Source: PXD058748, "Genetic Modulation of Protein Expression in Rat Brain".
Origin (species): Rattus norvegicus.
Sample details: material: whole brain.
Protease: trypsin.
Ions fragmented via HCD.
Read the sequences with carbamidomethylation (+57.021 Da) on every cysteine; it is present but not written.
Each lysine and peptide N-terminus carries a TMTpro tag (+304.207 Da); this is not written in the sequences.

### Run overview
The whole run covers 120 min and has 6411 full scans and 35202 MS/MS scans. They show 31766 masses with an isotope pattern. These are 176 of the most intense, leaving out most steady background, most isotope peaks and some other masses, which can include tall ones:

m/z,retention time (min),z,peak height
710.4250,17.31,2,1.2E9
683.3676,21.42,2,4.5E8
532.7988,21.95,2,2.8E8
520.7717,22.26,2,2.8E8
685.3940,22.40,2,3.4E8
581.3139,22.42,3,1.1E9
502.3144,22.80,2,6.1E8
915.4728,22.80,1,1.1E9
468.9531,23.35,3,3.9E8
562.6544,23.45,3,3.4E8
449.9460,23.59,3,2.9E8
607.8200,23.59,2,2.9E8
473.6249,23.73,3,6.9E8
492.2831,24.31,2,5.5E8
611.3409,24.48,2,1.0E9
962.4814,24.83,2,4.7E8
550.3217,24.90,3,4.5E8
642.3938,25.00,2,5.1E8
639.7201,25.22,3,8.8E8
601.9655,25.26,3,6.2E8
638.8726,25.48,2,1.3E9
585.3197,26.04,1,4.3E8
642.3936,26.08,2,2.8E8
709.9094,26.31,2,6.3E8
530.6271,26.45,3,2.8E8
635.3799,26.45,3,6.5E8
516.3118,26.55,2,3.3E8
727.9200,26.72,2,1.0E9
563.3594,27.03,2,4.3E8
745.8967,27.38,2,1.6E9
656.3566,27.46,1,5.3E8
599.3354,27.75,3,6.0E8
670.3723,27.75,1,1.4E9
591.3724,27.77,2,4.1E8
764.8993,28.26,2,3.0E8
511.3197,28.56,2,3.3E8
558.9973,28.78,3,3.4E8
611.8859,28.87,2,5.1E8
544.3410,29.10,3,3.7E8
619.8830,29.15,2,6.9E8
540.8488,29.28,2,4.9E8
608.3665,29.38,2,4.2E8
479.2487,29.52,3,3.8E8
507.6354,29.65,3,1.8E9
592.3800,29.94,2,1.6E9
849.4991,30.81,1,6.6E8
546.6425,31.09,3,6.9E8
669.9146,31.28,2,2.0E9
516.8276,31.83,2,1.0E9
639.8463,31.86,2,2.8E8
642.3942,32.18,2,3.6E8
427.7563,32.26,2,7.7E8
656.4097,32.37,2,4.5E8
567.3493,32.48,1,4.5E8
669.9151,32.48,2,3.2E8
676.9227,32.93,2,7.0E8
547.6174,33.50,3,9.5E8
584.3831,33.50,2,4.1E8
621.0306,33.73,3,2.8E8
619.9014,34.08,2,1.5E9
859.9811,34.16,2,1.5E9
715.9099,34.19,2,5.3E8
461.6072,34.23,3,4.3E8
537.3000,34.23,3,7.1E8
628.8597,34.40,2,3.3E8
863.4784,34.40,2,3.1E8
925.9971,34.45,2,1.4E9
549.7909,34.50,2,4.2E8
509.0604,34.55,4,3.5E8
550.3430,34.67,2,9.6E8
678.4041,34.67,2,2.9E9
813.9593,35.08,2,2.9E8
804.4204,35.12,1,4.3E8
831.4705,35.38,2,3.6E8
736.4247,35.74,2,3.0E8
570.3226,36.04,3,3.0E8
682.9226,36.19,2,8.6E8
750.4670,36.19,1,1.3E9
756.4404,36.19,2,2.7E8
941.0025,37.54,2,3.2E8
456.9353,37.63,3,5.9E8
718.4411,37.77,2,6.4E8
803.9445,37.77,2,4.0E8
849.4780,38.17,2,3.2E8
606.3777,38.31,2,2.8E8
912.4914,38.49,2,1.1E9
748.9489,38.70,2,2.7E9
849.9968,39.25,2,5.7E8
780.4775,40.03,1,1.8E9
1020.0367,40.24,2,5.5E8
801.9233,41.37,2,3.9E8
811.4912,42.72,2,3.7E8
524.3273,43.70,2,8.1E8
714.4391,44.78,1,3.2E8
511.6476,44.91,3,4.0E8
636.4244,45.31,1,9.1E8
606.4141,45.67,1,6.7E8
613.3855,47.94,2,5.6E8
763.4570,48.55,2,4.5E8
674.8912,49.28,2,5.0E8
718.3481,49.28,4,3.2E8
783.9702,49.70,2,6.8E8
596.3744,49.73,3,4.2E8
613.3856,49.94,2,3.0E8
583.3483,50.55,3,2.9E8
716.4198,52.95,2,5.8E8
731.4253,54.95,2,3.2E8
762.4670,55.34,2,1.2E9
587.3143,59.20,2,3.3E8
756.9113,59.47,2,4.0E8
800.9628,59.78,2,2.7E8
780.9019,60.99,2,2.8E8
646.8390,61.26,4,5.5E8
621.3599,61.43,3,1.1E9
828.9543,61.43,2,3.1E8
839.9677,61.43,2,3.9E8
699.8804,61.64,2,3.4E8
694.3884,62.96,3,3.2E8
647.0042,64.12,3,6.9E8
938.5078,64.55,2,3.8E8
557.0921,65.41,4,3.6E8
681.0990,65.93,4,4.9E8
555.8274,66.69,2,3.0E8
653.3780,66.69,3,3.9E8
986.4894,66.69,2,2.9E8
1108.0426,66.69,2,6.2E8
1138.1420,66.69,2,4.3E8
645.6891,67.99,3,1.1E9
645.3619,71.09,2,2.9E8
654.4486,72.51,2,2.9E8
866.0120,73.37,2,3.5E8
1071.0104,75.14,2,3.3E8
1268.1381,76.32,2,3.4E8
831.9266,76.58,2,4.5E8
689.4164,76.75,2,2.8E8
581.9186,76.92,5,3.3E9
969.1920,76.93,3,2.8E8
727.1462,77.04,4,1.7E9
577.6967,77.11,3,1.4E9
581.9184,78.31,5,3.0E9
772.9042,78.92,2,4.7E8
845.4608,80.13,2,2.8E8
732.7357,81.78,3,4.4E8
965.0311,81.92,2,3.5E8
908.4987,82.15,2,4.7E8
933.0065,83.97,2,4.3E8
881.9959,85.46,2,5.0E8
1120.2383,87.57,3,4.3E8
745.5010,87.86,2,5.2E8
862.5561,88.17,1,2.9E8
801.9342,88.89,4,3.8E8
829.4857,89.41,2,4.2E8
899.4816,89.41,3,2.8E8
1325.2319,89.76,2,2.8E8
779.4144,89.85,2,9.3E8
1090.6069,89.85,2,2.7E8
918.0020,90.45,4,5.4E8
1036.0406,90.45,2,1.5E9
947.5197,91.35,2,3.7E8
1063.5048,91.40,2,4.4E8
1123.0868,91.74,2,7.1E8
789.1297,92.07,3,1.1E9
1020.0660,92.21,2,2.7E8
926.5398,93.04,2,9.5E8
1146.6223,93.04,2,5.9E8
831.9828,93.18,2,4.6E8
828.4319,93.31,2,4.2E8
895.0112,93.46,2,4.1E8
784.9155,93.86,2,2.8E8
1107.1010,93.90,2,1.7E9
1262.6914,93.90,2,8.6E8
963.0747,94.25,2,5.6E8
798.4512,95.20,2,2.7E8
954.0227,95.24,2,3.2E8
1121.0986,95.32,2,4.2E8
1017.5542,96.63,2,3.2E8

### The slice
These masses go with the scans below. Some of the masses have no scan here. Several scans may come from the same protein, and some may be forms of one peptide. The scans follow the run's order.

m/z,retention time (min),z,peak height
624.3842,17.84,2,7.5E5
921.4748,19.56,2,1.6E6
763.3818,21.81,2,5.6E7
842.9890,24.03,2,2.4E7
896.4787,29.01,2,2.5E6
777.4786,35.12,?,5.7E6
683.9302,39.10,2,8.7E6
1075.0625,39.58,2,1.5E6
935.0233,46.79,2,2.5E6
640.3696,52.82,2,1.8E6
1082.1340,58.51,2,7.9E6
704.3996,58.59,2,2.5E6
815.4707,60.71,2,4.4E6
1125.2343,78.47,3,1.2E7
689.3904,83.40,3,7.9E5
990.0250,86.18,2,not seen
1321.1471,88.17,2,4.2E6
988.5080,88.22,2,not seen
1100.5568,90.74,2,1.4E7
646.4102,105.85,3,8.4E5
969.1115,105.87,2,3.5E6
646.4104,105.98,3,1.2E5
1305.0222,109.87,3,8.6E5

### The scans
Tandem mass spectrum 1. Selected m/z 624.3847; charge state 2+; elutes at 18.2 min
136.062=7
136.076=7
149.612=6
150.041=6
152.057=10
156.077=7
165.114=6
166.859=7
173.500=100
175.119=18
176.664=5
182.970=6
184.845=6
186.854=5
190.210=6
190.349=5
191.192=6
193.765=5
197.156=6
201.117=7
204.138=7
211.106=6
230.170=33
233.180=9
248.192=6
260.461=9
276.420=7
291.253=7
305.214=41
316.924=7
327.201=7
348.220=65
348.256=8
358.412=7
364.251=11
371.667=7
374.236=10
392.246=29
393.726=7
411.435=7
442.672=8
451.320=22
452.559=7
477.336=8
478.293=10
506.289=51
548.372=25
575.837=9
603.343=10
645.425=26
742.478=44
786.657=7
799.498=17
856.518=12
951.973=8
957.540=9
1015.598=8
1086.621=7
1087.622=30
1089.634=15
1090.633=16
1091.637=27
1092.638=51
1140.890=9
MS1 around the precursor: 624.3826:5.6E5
Candidates:
* SGGPPPK (confident, 99%)
Protein: RNA-binding motif protein, X chromosome (Rbmx, Q4V898) (or a close relative)
Fragment matches:
| m/z | ion |
|---|---|
| 305.21 | intact tag |
| 364.25 | a1 |
| 392.25 | b1 |
| 451.32 | y1 |
| 478.29 | a3 |
| 506.29 | b3 |
| 548.37 | y2 |
| 603.34 | b4 |
| 645.43 | y3 |
| 742.48 | y4 |
| 799.50 | y5 |
| 856.52 | y6 |

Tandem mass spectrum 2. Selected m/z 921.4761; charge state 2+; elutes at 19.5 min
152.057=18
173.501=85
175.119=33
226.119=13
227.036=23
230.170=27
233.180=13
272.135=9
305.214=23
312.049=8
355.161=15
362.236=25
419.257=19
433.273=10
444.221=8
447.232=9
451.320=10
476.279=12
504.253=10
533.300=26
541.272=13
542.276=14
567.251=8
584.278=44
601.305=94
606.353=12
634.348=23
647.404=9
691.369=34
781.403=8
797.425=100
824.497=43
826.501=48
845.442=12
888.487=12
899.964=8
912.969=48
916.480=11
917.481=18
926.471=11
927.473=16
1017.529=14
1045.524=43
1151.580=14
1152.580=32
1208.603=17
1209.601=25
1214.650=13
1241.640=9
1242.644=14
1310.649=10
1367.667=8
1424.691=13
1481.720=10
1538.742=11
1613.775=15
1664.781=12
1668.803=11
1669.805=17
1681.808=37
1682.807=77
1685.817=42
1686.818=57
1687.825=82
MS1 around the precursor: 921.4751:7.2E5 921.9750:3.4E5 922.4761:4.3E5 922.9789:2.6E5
Candidates:
* GGGGTGPGAEPVPGASNR (confident, 99%)
Protein: Protein unc-119 homolog A (Unc119, Q62885)
Fragment matches:
| m/z | ion |
|---|---|
| 175.12 | y1 |
| 226.12 | int PGA |
| 272.14 | y2-NH3 |
| 305.21 | intact tag |
| 355.16 | int PGAE |
| 362.24 | b1 |
| 419.26 | b2 |
| 447.23 | y4 |
| 476.28 | b3 |
| 504.25 | y5 |
| 533.30 | b4 |
| 584.28 | y6-NH3 |
| 601.31 | y6 |
| 606.35 | a5 |
| 634.35 | b5 |
| 691.37 | b6 |
| 797.43 | y8 |
| 845.44 | b8 |
| 888.49 | a9 |
| 912.97 | p-NH3++ |
| 916.48 | b9 |
| 926.47 | y9 |
| 1017.53 | a10 |
| 1045.52 | b10 |
| 1151.58 | y12 |
| 1208.60 | y13 |
| 1241.64 | b12 |

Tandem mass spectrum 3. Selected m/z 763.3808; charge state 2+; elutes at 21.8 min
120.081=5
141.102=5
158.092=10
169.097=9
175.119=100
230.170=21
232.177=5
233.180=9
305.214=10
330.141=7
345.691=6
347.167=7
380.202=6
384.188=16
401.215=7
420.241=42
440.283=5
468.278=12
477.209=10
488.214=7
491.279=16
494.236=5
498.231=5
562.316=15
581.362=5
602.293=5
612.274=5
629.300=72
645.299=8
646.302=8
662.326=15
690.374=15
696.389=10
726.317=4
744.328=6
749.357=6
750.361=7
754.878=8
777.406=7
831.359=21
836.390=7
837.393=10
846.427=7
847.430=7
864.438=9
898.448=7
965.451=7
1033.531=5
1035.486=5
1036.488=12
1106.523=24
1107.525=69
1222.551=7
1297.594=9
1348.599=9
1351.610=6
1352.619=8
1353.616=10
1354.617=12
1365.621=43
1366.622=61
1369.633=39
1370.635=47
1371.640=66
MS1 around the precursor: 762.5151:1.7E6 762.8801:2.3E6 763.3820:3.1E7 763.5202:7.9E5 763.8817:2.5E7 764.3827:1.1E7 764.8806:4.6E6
Candidates:
* DAAQSSPAFGDR (confident, 99%)
Protein: Delta-aminolevulinic acid dehydratase (Alad, P06214)
Fragment matches:
| m/z | ion |
|---|---|
| 120.08 | imm. F |
| 158.09 | y1-NH3 |
| 175.12 | y1 |
| 305.21 | intact tag |
| 330.14 | y3-NH3 |
| 347.17 | y3 |
| 420.24 | b1 |
| 477.21 | y4-NH3 |
| 488.21 | int PAFGD |
| 491.28 | b2 |
| 494.24 | y4 |
| 562.32 | b3 |
| 645.30 | y6-NH3 |
| 662.33 | y6 |
| 690.37 | b4 |
| 749.36 | y7 |
| 777.41 | b5 |
| 836.39 | y8 |
| 846.43 | b6-H2O |
| 847.43 | b6-H2O M+1 |
| 864.44 | b6 |
| 1035.49 | y10 |
| 1106.52 | y11 |

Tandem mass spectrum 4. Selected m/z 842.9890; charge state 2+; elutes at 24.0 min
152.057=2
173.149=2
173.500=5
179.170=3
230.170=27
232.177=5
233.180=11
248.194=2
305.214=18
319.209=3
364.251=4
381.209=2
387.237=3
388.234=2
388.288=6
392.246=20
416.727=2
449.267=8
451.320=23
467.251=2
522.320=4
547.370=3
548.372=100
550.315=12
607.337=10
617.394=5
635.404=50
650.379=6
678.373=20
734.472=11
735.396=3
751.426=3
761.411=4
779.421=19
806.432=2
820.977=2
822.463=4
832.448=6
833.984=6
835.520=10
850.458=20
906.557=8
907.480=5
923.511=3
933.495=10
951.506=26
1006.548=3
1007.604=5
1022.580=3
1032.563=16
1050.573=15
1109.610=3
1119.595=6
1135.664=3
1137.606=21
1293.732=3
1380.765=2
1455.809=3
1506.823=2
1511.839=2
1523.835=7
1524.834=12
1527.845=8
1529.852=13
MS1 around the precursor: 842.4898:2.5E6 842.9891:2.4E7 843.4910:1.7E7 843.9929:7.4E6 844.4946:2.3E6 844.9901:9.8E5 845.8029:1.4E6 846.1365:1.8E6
Candidates:
* SGTGATATVSPK (confident, 99%)
Protein: Actin-histidine N-methyltransferase (Setd3, G3V6U9)
Fragment matches:
| m/z | ion |
|---|---|
| 305.21 | intact tag |
| 364.25 | a1 |
| 392.25 | b1 |
| 449.27 | b2 |
| 451.32 | y1 |
| 522.32 | a3 |
| 548.37 | y2 |
| 550.32 | b3 |
| 607.34 | b4 |
| 617.39 | y3-H2O |
| 635.40 | y3 |
| 650.38 | a5 |
| 678.37 | b5 |
| 734.47 | y4 |
| 751.43 | a6 |
| 761.41 | b6-H2O |
| 779.42 | b6 |
| 822.46 | a7 |
| 832.45 | b7-H2O |
| 833.98 | p-H2O++ |
| 835.52 | y5 |
| 850.46 | b7 |
| 906.56 | y6 |
| 923.51 | a8 |
| 933.50 | b8-H2O |
| 951.51 | b8 |
| 1007.60 | y7 |
| 1022.58 | a9 |
| 1032.56 | b9-H2O |
| 1050.57 | b9 |
| 1109.61 | a10 |
| 1119.60 | b10-H2O |
| 1135.66 | y9 |
| 1137.61 | b10 |
| 1293.73 | y11 |

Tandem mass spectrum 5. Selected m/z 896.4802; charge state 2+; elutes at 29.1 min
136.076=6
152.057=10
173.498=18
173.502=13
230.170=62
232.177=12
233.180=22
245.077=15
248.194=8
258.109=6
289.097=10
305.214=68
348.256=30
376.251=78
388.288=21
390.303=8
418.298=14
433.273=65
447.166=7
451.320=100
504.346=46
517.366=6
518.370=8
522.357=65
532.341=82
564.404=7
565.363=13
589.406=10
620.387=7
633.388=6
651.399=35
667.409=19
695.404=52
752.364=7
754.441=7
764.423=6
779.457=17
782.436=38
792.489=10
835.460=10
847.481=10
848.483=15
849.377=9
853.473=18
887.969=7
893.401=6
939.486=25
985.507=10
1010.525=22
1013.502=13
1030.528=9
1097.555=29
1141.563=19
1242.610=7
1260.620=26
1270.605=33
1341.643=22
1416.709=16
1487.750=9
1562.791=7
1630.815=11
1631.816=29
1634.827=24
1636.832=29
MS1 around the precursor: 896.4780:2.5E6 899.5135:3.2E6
Candidates:
* AGVYSACQEAK (confident, 99%)
Protein: E3 ubiquitin-protein ligase (Ubr1, D5MTG9)
Fragment matches:
| m/z | ion |
|---|---|
| 136.08 | imm. Y |
| 258.11 | int QE |
| 289.10 | int CQ |
| 305.21 | intact tag |
| 348.26 | a1 |
| 376.25 | b1 |
| 433.27 | b2 |
| 447.17 | int SACQ |
| 451.32 | y1 |
| 504.35 | a3 |
| 522.36 | y2 |
| 532.34 | b3 |
| 633.39 | y3-H2O |
| 651.40 | y3 |
| 667.41 | a4 |
| 695.40 | b4 |
| 754.44 | a5 |
| 764.42 | b5-H2O |
| 779.46 | y4 |
| 782.44 | b5 |
| 835.46 | b6-H2O |
| 853.47 | b6 |
| 887.97 | p-NH3++ |
| 939.49 | y5 |
| 985.51 | a7 |
| 1010.53 | y6 |
| 1013.50 | b7 |
| 1097.56 | y7 |
| 1141.56 | b8 |
| 1242.61 | y8-H2O |
| 1260.62 | y8 |
| 1270.61 | b9 |
| 1341.64 | b10 |
| 1416.71 | y10 |

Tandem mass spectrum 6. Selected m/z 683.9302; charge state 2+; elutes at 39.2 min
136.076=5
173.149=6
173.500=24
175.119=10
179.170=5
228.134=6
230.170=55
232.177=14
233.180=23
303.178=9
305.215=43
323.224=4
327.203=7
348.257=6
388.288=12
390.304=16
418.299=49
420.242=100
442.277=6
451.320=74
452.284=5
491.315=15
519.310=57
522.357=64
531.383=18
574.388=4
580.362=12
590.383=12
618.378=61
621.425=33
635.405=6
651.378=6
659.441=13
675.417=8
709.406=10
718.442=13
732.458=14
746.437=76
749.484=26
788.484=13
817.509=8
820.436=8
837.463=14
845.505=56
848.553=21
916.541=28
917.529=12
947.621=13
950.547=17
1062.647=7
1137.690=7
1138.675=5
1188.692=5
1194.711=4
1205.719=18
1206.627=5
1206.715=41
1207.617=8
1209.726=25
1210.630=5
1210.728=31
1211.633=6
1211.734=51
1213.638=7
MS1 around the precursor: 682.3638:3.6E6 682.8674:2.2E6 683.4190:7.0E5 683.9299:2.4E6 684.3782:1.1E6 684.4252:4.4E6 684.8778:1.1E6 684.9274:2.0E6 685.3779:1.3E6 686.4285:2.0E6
Candidates:
* DVVQVAK (confident, 99%)
Protein: Sacsin (Sacs, D4A1D3)
Fragment matches:
| m/z | ion |
|---|---|
| 228.13 | int VQ |
| 305.22 | intact tag |
| 327.20 | int VVQ |
| 420.24 | b1 |
| 451.32 | y1 |
| 491.32 | a2 |
| 519.31 | b2 |
| 522.36 | y2 |
| 590.38 | a3 |
| 618.38 | b3 |
| 621.43 | y3 |
| 675.42 | p-NH3++ |
| 718.44 | a4 |
| 732.46 | y4-NH3 |
| 746.44 | b4 |
| 749.48 | y4 |
| 817.51 | a5 |
| 845.51 | b5 |
| 848.55 | y5 |
| 916.54 | b6 |
| 947.62 | y6 |

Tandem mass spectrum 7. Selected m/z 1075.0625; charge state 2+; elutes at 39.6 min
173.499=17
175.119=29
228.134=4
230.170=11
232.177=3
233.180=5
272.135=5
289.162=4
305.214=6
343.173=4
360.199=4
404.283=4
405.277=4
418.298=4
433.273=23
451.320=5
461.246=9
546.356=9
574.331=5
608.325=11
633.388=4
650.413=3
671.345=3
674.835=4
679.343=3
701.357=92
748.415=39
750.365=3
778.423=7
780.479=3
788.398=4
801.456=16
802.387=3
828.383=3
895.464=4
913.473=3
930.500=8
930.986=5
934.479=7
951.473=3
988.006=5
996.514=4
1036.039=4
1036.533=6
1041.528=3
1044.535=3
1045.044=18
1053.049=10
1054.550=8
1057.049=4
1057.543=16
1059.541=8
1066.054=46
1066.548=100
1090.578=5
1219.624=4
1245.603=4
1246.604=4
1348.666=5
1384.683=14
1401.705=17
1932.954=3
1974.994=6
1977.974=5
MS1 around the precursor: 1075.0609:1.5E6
Candidates:
* QISDGEREELNLTANR (confident, 99%)
Protein: BAG cochaperone 2 (Bag2, A0ABK0LSR0)
Fragment matches:
| m/z | ion |
|---|---|
| 175.12 | y1 |
| 228.13 | int LN |
| 272.14 | y2-NH3 |
| 289.16 | y2 |
| 305.21 | intact tag |
| 343.17 | y3-NH3 |
| 360.20 | y3 |
| 405.28 | a1 |
| 433.27 | b1 |
| 461.25 | y4 |
| 546.36 | b2 |
| 574.33 | y5 |
| 608.33 | y10++ |
| 633.39 | b3 |
| 671.35 | y6-NH3 |
| 674.84 | b9++ |
| 701.36 | y12++ |
| 748.42 | b4 |
| 788.40 | b11++ |
| 801.46 | y7 |
| 802.39 | y14++ |
| 895.46 | b13++ |
| 913.47 | y8-NH3 |
| 930.50 | y8 |
| 930.99 | b14++ |
| 934.48 | b6 |
| 988.01 | b15++ |
| 1041.53 | y9-H2O |
| 1059.54 | y9 |
| 1066.05 | p-H2O++ |
| 1066.55 | p-NH3++ |
| 1090.58 | b7 |
| 1219.62 | b8 |
| 1348.67 | b9 |
| 1384.68 | y12-NH3 |
| 1401.71 | y12 |
| 1974.99 | b15 |

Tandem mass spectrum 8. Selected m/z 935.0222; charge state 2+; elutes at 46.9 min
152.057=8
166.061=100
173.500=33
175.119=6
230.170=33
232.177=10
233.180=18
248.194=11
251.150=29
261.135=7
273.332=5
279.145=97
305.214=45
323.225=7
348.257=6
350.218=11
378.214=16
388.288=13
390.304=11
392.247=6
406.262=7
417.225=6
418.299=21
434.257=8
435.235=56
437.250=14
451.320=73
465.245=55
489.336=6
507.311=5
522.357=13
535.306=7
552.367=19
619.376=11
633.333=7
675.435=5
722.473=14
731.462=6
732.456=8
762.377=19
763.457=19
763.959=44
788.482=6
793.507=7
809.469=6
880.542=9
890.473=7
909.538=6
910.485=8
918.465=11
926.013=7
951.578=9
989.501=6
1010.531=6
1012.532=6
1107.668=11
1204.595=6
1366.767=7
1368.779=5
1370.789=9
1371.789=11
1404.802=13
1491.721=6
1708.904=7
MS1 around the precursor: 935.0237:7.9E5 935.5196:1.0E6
Candidates:
* CPAEGVASAGLTK (confident, 99%)
Protein: Microtubule-associated serine/threonine-protein kinase 1 (Mast1, Q810W7)
Fragment matches:
| m/z | ion |
|---|---|
| 305.21 | intact tag |
| 437.25 | a1 |
| 451.32 | y1 |
| 465.25 | b1 |
| 552.37 | y2 |
| 633.33 | b3 |
| 722.47 | y4 |
| 762.38 | b4 |
| 793.51 | y5 |
| 880.54 | y6 |
| 890.47 | a6 |
| 918.47 | b6 |
| 926.01 | p-H2O++ |
| 951.58 | y7 |
| 989.50 | b7 |
| 1107.67 | y9 |
| 1204.60 | b10 |
| 1404.80 | y12 |

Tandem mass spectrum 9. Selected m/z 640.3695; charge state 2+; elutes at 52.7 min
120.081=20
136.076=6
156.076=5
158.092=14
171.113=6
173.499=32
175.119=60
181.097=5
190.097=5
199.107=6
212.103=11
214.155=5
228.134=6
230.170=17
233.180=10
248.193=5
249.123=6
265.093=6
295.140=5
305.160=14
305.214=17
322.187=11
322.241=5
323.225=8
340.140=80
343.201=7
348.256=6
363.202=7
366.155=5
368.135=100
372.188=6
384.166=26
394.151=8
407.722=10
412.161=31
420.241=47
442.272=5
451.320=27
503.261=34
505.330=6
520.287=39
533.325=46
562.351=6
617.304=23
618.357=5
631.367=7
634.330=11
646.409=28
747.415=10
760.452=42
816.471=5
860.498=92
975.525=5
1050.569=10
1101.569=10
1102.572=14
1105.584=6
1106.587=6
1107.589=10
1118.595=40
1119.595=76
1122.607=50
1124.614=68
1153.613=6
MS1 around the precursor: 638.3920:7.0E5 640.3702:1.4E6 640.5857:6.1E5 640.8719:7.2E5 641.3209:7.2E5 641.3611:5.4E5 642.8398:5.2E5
Candidates:
* DIINPTFR (confident, 99%)
Protein: Di-N-acetylchitobiase (Ctbs, Q01460)
Fragment matches:
| m/z | ion |
|---|---|
| 120.08 | imm. F |
| 158.09 | y1-NH3 |
| 175.12 | y1 |
| 305.16 | y2-NH3 |
| 305.21 | intact tag |
| 322.19 | y2 |
| 420.24 | b1 |
| 503.26 | y4-NH3 |
| 505.33 | a2 |
| 520.29 | y4 |
| 533.33 | b2 |
| 617.30 | y5-NH3 |
| 631.37 | p-H2O++ |
| 634.33 | y5 |
| 646.41 | b3 |
| 747.42 | y6 |
| 760.45 | b4 |
| 860.50 | y7 |

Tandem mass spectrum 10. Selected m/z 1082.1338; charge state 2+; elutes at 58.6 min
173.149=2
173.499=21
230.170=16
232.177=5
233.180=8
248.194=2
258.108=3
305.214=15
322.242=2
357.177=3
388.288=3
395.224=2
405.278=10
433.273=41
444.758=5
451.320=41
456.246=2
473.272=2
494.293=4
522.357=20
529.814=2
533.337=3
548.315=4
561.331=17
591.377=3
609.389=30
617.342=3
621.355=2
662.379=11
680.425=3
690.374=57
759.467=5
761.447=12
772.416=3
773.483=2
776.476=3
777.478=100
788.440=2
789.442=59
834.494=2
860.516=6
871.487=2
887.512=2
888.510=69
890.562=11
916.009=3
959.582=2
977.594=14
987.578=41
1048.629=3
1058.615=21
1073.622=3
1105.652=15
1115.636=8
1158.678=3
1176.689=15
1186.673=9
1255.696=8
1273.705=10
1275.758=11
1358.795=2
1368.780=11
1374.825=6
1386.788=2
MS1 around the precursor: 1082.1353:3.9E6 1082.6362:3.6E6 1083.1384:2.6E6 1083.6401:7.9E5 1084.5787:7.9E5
Candidates:
* QQEVVVAGASLPASAK (confident, 99%)
Protein: Golgi resident protein GCP60 (Acbd3, A6JGH4)
Fragment matches:
| m/z | ion |
|---|---|
| 258.11 | int QE |
| 305.21 | intact tag |
| 357.18 | int QEV |
| 405.28 | a1 |
| 433.27 | b1 |
| 451.32 | y1 |
| 456.25 | int QEVV |
| 522.36 | y2 |
| 533.34 | a2 |
| 561.33 | b2 |
| 591.38 | y3-H2O |
| 609.39 | y3 |
| 662.38 | a3 |
| 680.43 | y4 |
| 690.37 | b3 |
| 759.47 | y5-H2O |
| 761.45 | a4 |
| 772.42 | b4-NH3 |
| 777.48 | y5 |
| 789.44 | b4 |
| 860.52 | a5 |
| 871.49 | b5-NH3 |
| 888.51 | b5 |
| 890.56 | y6 |
| 959.58 | y7-H2O |
| 977.59 | y7 |
| 987.58 | b6 |
| 1048.63 | y8 |
| 1058.62 | b7 |
| 1073.62 | p-NH3++ |
| 1105.65 | y9 |
| 1115.64 | b8 |
| 1158.68 | y10-H2O |
| 1176.69 | y10 |
| 1186.67 | b9 |
| 1255.70 | b10-H2O |
| 1273.71 | b10 |
| 1275.76 | y11 |
| 1358.80 | a11 |
| 1368.78 | b11-H2O |
| 1374.83 | y12 |
| 1386.79 | b11 |

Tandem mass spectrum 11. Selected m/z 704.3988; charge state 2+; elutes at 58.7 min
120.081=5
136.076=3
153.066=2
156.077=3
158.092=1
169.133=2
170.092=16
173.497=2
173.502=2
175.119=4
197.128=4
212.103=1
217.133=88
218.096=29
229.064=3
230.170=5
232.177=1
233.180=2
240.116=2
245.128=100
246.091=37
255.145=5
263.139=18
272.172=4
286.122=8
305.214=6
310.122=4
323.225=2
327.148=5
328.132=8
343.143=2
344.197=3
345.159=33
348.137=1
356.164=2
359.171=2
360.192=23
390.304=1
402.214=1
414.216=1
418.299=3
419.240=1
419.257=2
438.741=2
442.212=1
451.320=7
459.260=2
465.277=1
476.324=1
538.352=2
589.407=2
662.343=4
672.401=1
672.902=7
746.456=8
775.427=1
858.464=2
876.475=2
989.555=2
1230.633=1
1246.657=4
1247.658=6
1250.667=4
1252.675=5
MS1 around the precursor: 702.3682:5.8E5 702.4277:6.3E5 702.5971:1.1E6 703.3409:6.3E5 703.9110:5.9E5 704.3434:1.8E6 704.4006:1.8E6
Candidates:
* NQDITLFPR (probable, 90%)
Protein: Sacsin (Sacs, D4A1D3)
Fragment matches:
| m/z | ion |
|---|---|
| 120.08 | imm. F |
| 158.09 | y1-NH3 |
| 175.12 | y1 |
| 255.15 | y2-NH3 |
| 272.17 | y2 |
| 305.21 | intact tag |
| 402.21 | y3-NH3 |
| 419.24 | y3 |
| 419.26 | b1 |
| 662.34 | b3 |
| 746.46 | y6 |
| 775.43 | b4 |
| 858.46 | b5-H2O |
| 876.48 | b5 |
| 989.56 | b6 |

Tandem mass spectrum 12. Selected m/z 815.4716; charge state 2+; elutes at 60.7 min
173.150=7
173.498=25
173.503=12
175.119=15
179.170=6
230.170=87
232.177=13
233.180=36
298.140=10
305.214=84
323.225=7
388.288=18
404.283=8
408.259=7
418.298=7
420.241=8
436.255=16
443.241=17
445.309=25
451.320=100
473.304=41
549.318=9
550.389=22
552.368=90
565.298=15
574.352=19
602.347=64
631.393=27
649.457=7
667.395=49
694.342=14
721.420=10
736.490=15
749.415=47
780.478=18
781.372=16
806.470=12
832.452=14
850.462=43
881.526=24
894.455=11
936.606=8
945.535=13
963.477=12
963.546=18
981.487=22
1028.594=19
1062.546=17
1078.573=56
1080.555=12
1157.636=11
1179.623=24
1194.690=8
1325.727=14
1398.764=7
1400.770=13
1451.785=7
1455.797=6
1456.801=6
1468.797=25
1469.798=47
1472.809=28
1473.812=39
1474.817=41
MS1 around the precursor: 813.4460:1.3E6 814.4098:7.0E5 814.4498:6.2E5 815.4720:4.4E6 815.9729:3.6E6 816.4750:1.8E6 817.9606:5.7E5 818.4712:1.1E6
Candidates:
* MEESLSVVK (confident, 99%)
Protein: CCZ1 homolog, vacuolar protein trafficking and biogenesis associated (Ccz1, A0A0G2JUB1)
Fragment matches:
| m/z | ion |
|---|---|
| 305.21 | intact tag |
| 408.26 | a1 |
| 436.26 | b1 |
| 451.32 | y1 |
| 550.39 | y2 |
| 565.30 | b2 |
| 649.46 | y3 |
| 694.34 | b3 |
| 736.49 | y4 |
| 781.37 | b4 |
| 806.47 | p-H2O++ |
| 894.46 | b5 |
| 936.61 | y6 |
| 963.48 | b6-H2O |
| 981.49 | b6 |
| 1062.55 | b7-H2O |
| 1080.56 | b7 |
| 1179.62 | b8 |
| 1194.69 | y8 |
Probably mixed in: PAEFTIDTK (2+), giving b2 473.30, y2 552.37, b3 602.35, y3 667.40, b4 749.42, y4 780.48, b5 850.46, y5 881.53, b6 963.55, y6 1028.59, b7 1078.57, y7 1157.64

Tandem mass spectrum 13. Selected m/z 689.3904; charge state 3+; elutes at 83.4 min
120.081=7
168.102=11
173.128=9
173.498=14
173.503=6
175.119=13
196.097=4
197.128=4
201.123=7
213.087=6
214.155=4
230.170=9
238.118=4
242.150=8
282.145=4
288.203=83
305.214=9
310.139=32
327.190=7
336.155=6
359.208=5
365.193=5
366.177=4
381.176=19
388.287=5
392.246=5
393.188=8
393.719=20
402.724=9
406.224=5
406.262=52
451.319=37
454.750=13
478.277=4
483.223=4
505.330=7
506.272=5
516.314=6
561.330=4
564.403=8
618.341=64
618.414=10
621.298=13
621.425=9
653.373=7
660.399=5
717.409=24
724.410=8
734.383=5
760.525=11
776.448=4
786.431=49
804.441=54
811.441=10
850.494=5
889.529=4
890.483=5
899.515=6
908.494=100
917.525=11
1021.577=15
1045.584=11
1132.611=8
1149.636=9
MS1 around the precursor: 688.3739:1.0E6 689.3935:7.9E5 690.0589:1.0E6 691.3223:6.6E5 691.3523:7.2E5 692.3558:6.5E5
Candidates:
* TPDVSIQLPSAHLDLR (confident, 99%)
Protein: AHNAK nucleoprotein 2 (Ahnak2, A0A8I6AAE1)
Fragment matches:
| m/z | ion |
|---|---|
| 173.13 | int SI-CO |
| 175.12 | y1 |
| 201.12 | int SI |
| 213.09 | int PD |
| 214.16 | int IQ-CO |
| 242.15 | int IQ |
| 288.20 | y2 |
| 305.21 | intact tag |
| 327.19 | y5++ |
| 366.18 | int HLD |
| 393.19 | int PSAH |
| 406.22 | y7++ |
| 406.26 | b1 |
| 454.75 | y8++ |
| 506.27 | int PSAHL |
| 516.31 | y4 |
| 618.34 | b3 |
| 621.30 | int PSAHLD |
| 653.37 | y5 |
| 717.41 | b4 |
| 724.41 | y6 |
| 776.45 | a5 |
| 786.43 | b5-H2O |
| 804.44 | b5 |
| 811.44 | y7 |
| 889.53 | a6 |
| 890.48 | y8-H2O |
| 899.52 | b6-H2O |
| 908.49 | y8 |
| 917.53 | b6 |
| 1021.58 | y9 |
| 1045.58 | b7 |
| 1132.61 | y10-NH3 |
| 1149.64 | y10 |

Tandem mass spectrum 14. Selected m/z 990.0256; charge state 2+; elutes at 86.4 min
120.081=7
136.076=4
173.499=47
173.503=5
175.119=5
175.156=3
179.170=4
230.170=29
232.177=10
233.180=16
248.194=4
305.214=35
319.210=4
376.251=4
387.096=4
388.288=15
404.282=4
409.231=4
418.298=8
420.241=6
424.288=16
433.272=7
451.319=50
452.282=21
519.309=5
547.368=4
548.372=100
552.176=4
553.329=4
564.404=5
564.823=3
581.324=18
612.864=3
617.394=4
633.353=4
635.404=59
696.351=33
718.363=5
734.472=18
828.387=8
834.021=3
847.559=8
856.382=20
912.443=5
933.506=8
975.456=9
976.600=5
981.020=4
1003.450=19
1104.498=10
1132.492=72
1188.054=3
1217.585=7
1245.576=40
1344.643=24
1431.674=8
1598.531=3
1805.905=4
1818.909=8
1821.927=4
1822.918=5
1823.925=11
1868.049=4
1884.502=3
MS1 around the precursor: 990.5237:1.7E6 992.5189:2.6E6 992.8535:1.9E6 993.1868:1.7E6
Candidates:
* FEDCFEIVSPK (confident, 99%)
Protein: Guanylate cyclase soluble subunit alpha-2 (Gucy1a2, Q9WVI4)
Fragment matches:
| m/z | ion |
|---|---|
| 120.08 | imm. F |
| 305.21 | intact tag |
| 451.32 | y1 |
| 452.28 | b1 |
| 548.37 | y2 |
| 552.18 | int EDCF |
| 553.33 | a2 |
| 581.32 | b2 |
| 617.39 | y3-H2O |
| 633.35 | y8-H2O++ |
| 635.40 | y3 |
| 696.35 | b3 |
| 734.47 | y4 |
| 828.39 | a4 |
| 847.56 | y5 |
| 856.38 | b4 |
| 975.46 | a5 |
| 976.60 | y6 |
| 981.02 | p-H2O++ |
| 1003.45 | b5 |
| 1104.50 | a6 |
| 1132.49 | b6 |
| 1217.59 | a7 |
| 1245.58 | b7 |
| 1344.64 | b8 |
| 1431.67 | b9 |

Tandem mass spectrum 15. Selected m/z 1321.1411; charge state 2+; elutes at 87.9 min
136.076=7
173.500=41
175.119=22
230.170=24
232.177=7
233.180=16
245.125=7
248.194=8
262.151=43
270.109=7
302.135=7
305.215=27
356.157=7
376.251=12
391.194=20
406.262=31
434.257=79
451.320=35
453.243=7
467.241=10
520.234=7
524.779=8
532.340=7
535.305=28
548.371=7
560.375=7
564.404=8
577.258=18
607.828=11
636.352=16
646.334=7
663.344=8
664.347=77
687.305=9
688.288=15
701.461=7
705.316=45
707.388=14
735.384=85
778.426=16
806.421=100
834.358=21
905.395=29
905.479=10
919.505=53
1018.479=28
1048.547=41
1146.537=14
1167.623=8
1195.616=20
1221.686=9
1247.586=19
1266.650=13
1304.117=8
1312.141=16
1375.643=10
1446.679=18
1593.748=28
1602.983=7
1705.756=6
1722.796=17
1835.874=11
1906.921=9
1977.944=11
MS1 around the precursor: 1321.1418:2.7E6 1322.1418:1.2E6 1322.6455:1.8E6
Candidates:
* ETEAALEFAQTQLAEQGEESR (probable, 90%)
Protein: BWK-1 (Gid8, A0A8I6AEK9)
Fragment matches:
| m/z | ion |
|---|---|
| 175.12 | y1 |
| 245.13 | y2-NH3 |
| 262.15 | y2 |
| 302.14 | int TEA |
| 305.22 | intact tag |
| 391.19 | y3 |
| 406.26 | a1 |
| 434.26 | b1 |
| 520.23 | y4 |
| 535.31 | b2 |
| 577.26 | y5 |
| 636.35 | a3 |
| 646.33 | b3-H2O |
| 664.35 | b3 |
| 687.31 | y6-H2O |
| 688.29 | y6-NH3 |
| 705.32 | y6 |
| 707.39 | a4 |
| 735.38 | b4 |
| 778.43 | a5 |
| 806.42 | b5 |
| 834.36 | y7 |
| 905.40 | y8 |
| 919.51 | b6 |
| 1018.48 | y9 |
| 1048.55 | b7 |
| 1146.54 | y10 |
| 1167.62 | a8 |
| 1195.62 | b8 |
| 1247.59 | y11 |
| 1266.65 | b9 |
| 1312.14 | p-H2O++ |
| 1375.64 | y12 |
| 1446.68 | y13 |
| 1593.75 | y14 |
| 1705.76 | y15-NH3 |
| 1722.80 | y15 |
| 1835.87 | y16 |
| 1906.92 | y17 |
| 1977.94 | y18 |

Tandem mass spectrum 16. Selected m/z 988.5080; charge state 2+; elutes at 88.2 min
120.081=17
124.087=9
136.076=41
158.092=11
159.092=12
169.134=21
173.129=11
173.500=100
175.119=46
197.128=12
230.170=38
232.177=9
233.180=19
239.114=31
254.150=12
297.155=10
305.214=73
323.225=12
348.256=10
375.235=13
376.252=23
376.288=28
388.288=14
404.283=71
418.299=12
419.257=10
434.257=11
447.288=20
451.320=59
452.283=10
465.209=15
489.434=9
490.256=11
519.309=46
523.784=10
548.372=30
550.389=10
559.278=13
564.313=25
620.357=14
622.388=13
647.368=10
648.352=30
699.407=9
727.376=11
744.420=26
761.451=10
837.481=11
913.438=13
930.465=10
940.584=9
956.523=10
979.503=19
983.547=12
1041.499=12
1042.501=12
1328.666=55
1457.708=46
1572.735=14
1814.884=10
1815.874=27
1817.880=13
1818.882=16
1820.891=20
Candidates:
* VDEPFSCSYVLSIR (confident, 99%)
Protein: Protein OS-9 (Os9, Q5RKH6)
Fragment matches:
| m/z | ion |
|---|---|
| 120.08 | imm. F |
| 136.08 | imm. Y |
| 158.09 | y1-NH3 |
| 175.12 | y1 |
| 305.21 | intact tag |
| 375.24 | y3 |
| 376.29 | a1 |
| 404.28 | b1 |
| 490.26 | y8-H2O++ |
| 519.31 | b2 |
| 620.36 | a3 |
| 648.35 | b3 |
| 837.48 | y7 |
| 979.50 | b6 |
| 1328.67 | y11 |
| 1457.71 | y12 |
| 1572.74 | y13 |

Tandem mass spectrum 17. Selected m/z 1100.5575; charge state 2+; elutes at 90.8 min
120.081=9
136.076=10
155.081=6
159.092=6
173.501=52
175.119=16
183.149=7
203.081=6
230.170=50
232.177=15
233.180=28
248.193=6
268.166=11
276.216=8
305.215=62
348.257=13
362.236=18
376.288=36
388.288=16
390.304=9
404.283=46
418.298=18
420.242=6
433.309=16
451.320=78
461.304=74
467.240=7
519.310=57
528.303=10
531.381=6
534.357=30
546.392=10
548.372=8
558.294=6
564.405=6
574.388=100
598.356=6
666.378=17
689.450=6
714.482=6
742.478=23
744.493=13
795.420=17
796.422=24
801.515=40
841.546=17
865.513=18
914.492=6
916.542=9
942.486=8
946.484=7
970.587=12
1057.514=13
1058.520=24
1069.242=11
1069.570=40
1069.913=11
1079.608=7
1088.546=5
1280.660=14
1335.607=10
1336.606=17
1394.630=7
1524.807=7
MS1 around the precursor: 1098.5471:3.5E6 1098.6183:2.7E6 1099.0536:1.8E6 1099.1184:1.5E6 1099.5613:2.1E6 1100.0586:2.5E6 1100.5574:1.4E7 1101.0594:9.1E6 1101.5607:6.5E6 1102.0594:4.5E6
Candidates:
* VDFEFDYDGPLM[+15.9949]K (confident, 99%)
Protein: 4-aminobutyrate aminotransferase, mitochondrial (Abat, P50554)
Fragment matches:
| m/z | ion |
|---|---|
| 120.08 | imm. F |
| 136.08 | imm. Y |
| 268.17 | int GPL |
| 305.22 | intact tag |
| 376.29 | a1 |
| 404.28 | b1 |
| 433.31 | y1-H2O |
| 451.32 | y1 |
| 519.31 | b2 |
| 534.36 | y2-CH4SO |
| 598.36 | y2 |
| 666.38 | b3 |
| 744.49 | y4-CH4SO |
| 795.42 | b4 |
| 801.52 | y5-CH4SO |
| 865.51 | y5 |
| 914.49 | a5 |
| 916.54 | y6-CH4SO |
| 942.49 | b5 |
| 1057.51 | b6 |
| 1079.61 | y7-CH4SO |
| 1335.61 | b8 |

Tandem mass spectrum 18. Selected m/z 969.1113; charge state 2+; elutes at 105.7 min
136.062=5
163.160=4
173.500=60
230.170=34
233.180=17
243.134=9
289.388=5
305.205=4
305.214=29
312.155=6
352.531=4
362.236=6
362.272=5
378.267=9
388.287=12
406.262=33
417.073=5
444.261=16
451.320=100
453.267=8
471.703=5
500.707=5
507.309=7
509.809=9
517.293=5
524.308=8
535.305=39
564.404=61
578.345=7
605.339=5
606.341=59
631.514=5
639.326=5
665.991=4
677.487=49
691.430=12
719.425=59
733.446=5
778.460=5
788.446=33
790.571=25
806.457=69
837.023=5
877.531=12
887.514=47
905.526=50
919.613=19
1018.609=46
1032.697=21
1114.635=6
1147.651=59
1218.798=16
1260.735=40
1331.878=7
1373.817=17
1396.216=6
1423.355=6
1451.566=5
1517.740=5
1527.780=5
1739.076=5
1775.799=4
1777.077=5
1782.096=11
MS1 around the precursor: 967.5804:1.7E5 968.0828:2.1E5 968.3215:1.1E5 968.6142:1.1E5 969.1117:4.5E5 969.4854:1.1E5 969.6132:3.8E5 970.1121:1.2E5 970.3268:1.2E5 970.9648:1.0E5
Candidates:
* TEALSVIELLLK (confident, 99%)
Protein: Ecm29 proteasome adaptor and scaffold (Ecpas, A0A8I6A123)
Fragment matches:
| m/z | ion |
|---|---|
| 243.13 | int IE |
| 305.21 | intact tag |
| 378.27 | a1 |
| 406.26 | b1 |
| 451.32 | y1 |
| 507.31 | a2 |
| 517.29 | b2-H2O |
| 535.31 | b2 |
| 564.40 | y2 |
| 578.35 | a3 |
| 606.34 | b3 |
| 677.49 | y3 |
| 691.43 | a4 |
| 719.43 | b4 |
| 778.46 | a5 |
| 788.45 | b5-H2O |
| 790.57 | y4 |
| 806.46 | b5 |
| 877.53 | a6 |
| 887.51 | b6-H2O |
| 905.53 | b6 |
| 919.61 | y5 |
| 1018.61 | b7 |
| 1032.70 | y6 |
| 1147.65 | b8 |
| 1218.80 | y8 |
| 1260.74 | b9 |
| 1331.88 | y9 |
| 1373.82 | b10 |

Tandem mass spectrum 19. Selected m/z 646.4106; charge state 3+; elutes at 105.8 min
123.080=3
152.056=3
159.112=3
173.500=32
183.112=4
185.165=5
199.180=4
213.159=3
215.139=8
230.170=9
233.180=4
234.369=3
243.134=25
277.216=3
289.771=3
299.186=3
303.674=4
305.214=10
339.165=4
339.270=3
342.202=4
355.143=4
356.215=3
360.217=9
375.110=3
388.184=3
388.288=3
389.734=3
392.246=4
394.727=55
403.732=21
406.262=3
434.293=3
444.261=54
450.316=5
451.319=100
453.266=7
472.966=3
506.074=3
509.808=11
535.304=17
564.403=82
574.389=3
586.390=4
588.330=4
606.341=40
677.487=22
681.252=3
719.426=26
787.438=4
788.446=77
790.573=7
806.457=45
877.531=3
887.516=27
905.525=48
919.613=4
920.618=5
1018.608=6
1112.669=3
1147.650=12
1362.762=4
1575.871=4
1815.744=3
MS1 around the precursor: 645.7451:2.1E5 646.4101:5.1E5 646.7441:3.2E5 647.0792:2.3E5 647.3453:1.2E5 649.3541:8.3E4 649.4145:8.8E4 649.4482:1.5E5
Same neutral mass as scan 18, in a different charge state and at about the same time. Recurring here: that scan's b6, b7, b8, y1, y2, y3, y4 and y5.
Candidates:
* TEALSVIELLLK (confident, 99%)
Protein: Ecm29 proteasome adaptor and scaffold (Ecpas, A0A8I6A123)
Fragment matches:
| m/z | ion |
|---|---|
| 185.17 | int VI-CO |
| 213.16 | int VI |
| 215.14 | int IE-CO |
| 243.13 | int IE |
| 305.21 | intact tag |
| 342.20 | int VIE |
| 356.22 | int IEL |
| 406.26 | b1 |
| 434.29 | y1-NH3 |
| 451.32 | y1 |
| 535.30 | b2 |
| 564.40 | y2 |
| 588.33 | b3-H2O |
| 606.34 | b3 |
| 677.49 | y3 |
| 719.43 | b4 |
| 788.45 | b5-H2O |
| 790.57 | y4 |
| 806.46 | b5 |
| 877.53 | a6 |
| 887.52 | b6-H2O |
| 905.53 | b6 |
| 919.61 | y5 |
| 1018.61 | b7 |
| 1147.65 | b8 |

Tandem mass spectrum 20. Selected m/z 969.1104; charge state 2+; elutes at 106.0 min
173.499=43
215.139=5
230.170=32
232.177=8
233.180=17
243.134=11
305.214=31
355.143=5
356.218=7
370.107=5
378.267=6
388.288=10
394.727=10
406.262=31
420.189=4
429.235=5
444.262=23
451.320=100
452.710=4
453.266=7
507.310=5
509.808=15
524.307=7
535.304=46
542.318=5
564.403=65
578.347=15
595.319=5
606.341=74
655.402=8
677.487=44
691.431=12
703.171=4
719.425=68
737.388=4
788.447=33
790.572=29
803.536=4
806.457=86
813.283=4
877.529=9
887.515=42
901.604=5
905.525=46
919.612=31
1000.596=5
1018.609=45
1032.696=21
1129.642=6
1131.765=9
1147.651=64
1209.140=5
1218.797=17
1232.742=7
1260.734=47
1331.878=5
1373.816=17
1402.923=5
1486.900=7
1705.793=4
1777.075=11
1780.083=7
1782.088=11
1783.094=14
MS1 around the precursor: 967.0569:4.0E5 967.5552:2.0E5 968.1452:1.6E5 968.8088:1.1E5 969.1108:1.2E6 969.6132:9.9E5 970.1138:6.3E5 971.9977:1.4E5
The same precursor as scan 18 and at about the same time. The peaks in common include that scan's y1, y2, y3, y4, y5, y6, y8 and y9.
Candidates:
* TEALSVIELLLK (confident, 99%)
Protein: Ecm29 proteasome adaptor and scaffold (Ecpas, A0A8I6A123)
Fragment matches:
| m/z | ion |
|---|---|
| 215.14 | int IE-CO |
| 243.13 | int IE |
| 305.21 | intact tag |
| 356.22 | int IEL |
| 378.27 | a1 |
| 406.26 | b1 |
| 429.24 | int SVIE |
| 451.32 | y1 |
| 507.31 | a2 |
| 535.30 | b2 |
| 564.40 | y2 |
| 578.35 | a3 |
| 606.34 | b3 |
| 677.49 | y3 |
| 691.43 | a4 |
| 719.43 | b4 |
| 788.45 | b5-H2O |
| 790.57 | y4 |
| 806.46 | b5 |
| 877.53 | a6 |
| 887.52 | b6-H2O |
| 901.60 | y5-H2O |
| 905.53 | b6 |
| 919.61 | y5 |
| 1000.60 | b7-H2O |
| 1018.61 | b7 |
| 1032.70 | y6 |
| 1129.64 | b8-H2O |
| 1131.77 | y7 |
| 1147.65 | b8 |
| 1218.80 | y8 |
| 1232.74 | a9 |
| 1260.73 | b9 |
| 1331.88 | y9 |
| 1373.82 | b10 |
| 1402.92 | y10 |
| 1486.90 | b11 |

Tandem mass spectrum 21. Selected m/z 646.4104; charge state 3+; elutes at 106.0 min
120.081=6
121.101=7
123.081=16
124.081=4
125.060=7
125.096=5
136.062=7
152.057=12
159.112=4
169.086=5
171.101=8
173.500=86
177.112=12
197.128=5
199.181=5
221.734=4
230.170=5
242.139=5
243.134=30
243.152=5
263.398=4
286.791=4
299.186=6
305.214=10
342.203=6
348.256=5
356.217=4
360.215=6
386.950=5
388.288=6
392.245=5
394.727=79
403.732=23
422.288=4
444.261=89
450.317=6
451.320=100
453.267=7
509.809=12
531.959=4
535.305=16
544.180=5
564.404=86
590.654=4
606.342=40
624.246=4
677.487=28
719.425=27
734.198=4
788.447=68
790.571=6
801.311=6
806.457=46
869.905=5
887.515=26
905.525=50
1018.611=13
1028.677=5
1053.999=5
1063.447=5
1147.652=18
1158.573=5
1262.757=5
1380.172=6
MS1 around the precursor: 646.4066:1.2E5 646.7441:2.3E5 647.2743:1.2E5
The same precursor as scan 19 and at about the same time. Shared peaks include that scan's b5, b6, b7, b8, y1, y2, y3 and y4.
Candidates:
* TEALSVIELLLK (confident, 99%)
Protein: Ecm29 proteasome adaptor and scaffold (Ecpas, A0A8I6A123)
Fragment matches:
| m/z | ion |
|---|---|
| 243.13 | int IE |
| 305.21 | intact tag |
| 342.20 | int VIE |
| 356.22 | int IEL |
| 451.32 | y1 |
| 535.31 | b2 |
| 564.40 | y2 |
| 606.34 | b3 |
| 677.49 | y3 |
| 719.43 | b4 |
| 788.45 | b5-H2O |
| 790.57 | y4 |
| 806.46 | b5 |
| 887.52 | b6-H2O |
| 905.53 | b6 |
| 1018.61 | b7 |
| 1147.65 | b8 |

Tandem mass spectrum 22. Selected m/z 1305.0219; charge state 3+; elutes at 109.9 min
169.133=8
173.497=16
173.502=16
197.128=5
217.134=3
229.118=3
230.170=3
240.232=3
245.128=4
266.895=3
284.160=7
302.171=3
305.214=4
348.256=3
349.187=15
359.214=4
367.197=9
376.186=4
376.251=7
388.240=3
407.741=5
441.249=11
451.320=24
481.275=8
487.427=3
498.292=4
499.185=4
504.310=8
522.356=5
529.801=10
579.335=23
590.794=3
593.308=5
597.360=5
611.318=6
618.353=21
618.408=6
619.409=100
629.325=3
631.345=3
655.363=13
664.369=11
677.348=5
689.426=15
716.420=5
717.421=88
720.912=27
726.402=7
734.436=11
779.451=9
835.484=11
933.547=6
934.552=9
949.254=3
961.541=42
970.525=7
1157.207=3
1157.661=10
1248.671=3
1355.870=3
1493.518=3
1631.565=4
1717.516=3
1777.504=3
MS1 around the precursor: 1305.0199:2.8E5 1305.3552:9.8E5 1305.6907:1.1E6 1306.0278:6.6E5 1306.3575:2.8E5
Candidates:
* AQNVPFPVSTLVEFVIAATDCTGQEVTDPAK (probable, 90%)
Protein: Alpha-2-HS-glycoprotein (Ahsg, P24090)
Fragment matches:
| m/z | ion |
|---|---|
| 169.13 | int VP-CO |
| 197.13 | int VP |
| 217.13 | int PF-CO |
| 229.12 | int VE |
| 245.13 | int PF |
| 284.16 | int PVS |
| 302.17 | int STL |
| 305.21 | intact tag |
| 348.26 | a1 |
| 376.19 | int VEF |
| 376.25 | b1 |
| 441.25 | int VPFP |
| 451.32 | y1 |
| 498.29 | int PVSTL |
| 504.31 | b2 |
| 522.36 | y2 |
| 597.36 | int PVSTLV |
| 618.35 | b3 |
| 619.41 | y3 |
| 629.33 | int PFPVST |
| 689.43 | a4 |
| 716.42 | y4-H2O |
| 717.42 | b4 |
| 734.44 | y4 |
| 835.48 | y5 |
| 933.55 | a6 |
| 934.55 | y6 |
| 961.54 | b6 |
| 1157.66 | b8 |
| 1248.67 | y9 |

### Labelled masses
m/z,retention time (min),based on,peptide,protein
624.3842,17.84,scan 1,SGGPPPK,Rbmx (or a close relative)
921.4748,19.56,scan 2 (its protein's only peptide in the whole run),GGGGTGPGAEPVPGASNR,Unc119 (rests on one peptide)
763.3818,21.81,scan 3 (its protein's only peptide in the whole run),DAAQSSPAFGDR,Alad (rests on one peptide)
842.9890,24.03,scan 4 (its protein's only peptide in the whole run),SGTGATATVSPK,Setd3 (rests on one peptide)
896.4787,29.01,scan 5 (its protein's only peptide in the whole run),AGVYSACQEAK,Ubr1 (rests on one peptide)
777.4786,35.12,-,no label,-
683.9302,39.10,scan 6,DVVQVAK,Sacs
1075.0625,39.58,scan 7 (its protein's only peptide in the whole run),QISDGEREELNLTANR,Bag2 (rests on one peptide)
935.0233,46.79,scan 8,CPAEGVASAGLTK,Mast1
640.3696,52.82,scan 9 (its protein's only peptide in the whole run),DIINPTFR,Ctbs (rests on one peptide)
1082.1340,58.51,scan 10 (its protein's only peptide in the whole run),QQEVVVAGASLPASAK,Acbd3 (rests on one peptide)
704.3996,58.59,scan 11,NQDITLFPR,Sacs
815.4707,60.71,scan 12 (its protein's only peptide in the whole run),MEESLSVVK,Ccz1 (rests on one peptide)
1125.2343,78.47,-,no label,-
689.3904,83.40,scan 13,TPDVSIQLPSAHLDLR,Ahnak2
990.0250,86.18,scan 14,FEDCFEIVSPK,Gucy1a2
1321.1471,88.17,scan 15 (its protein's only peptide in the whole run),ETEAALEFAQTQLAEQGEESR,Gid8 (rests on one peptide)
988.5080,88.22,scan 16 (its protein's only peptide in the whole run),VDEPFSCSYVLSIR,Os9 (rests on one peptide)
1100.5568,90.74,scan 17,VDFEFDYDGPLM[+15.9949]K,Abat
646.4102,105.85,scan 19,TEALSVIELLLK,Ecpas
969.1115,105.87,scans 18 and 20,TEALSVIELLLK,Ecpas
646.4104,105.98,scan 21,TEALSVIELLLK,Ecpas
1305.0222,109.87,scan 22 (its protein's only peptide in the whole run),AQNVPFPVSTLVEFVIAATDCTGQEVTDPAK,Ahsg (rests on one peptide)

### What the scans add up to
- Scans 6 and 11: 2 peptides of Sacsin (Sacs, D4A1D3). These scans cover residues 1112-1118 and 2852-2860 of its 4590 residues.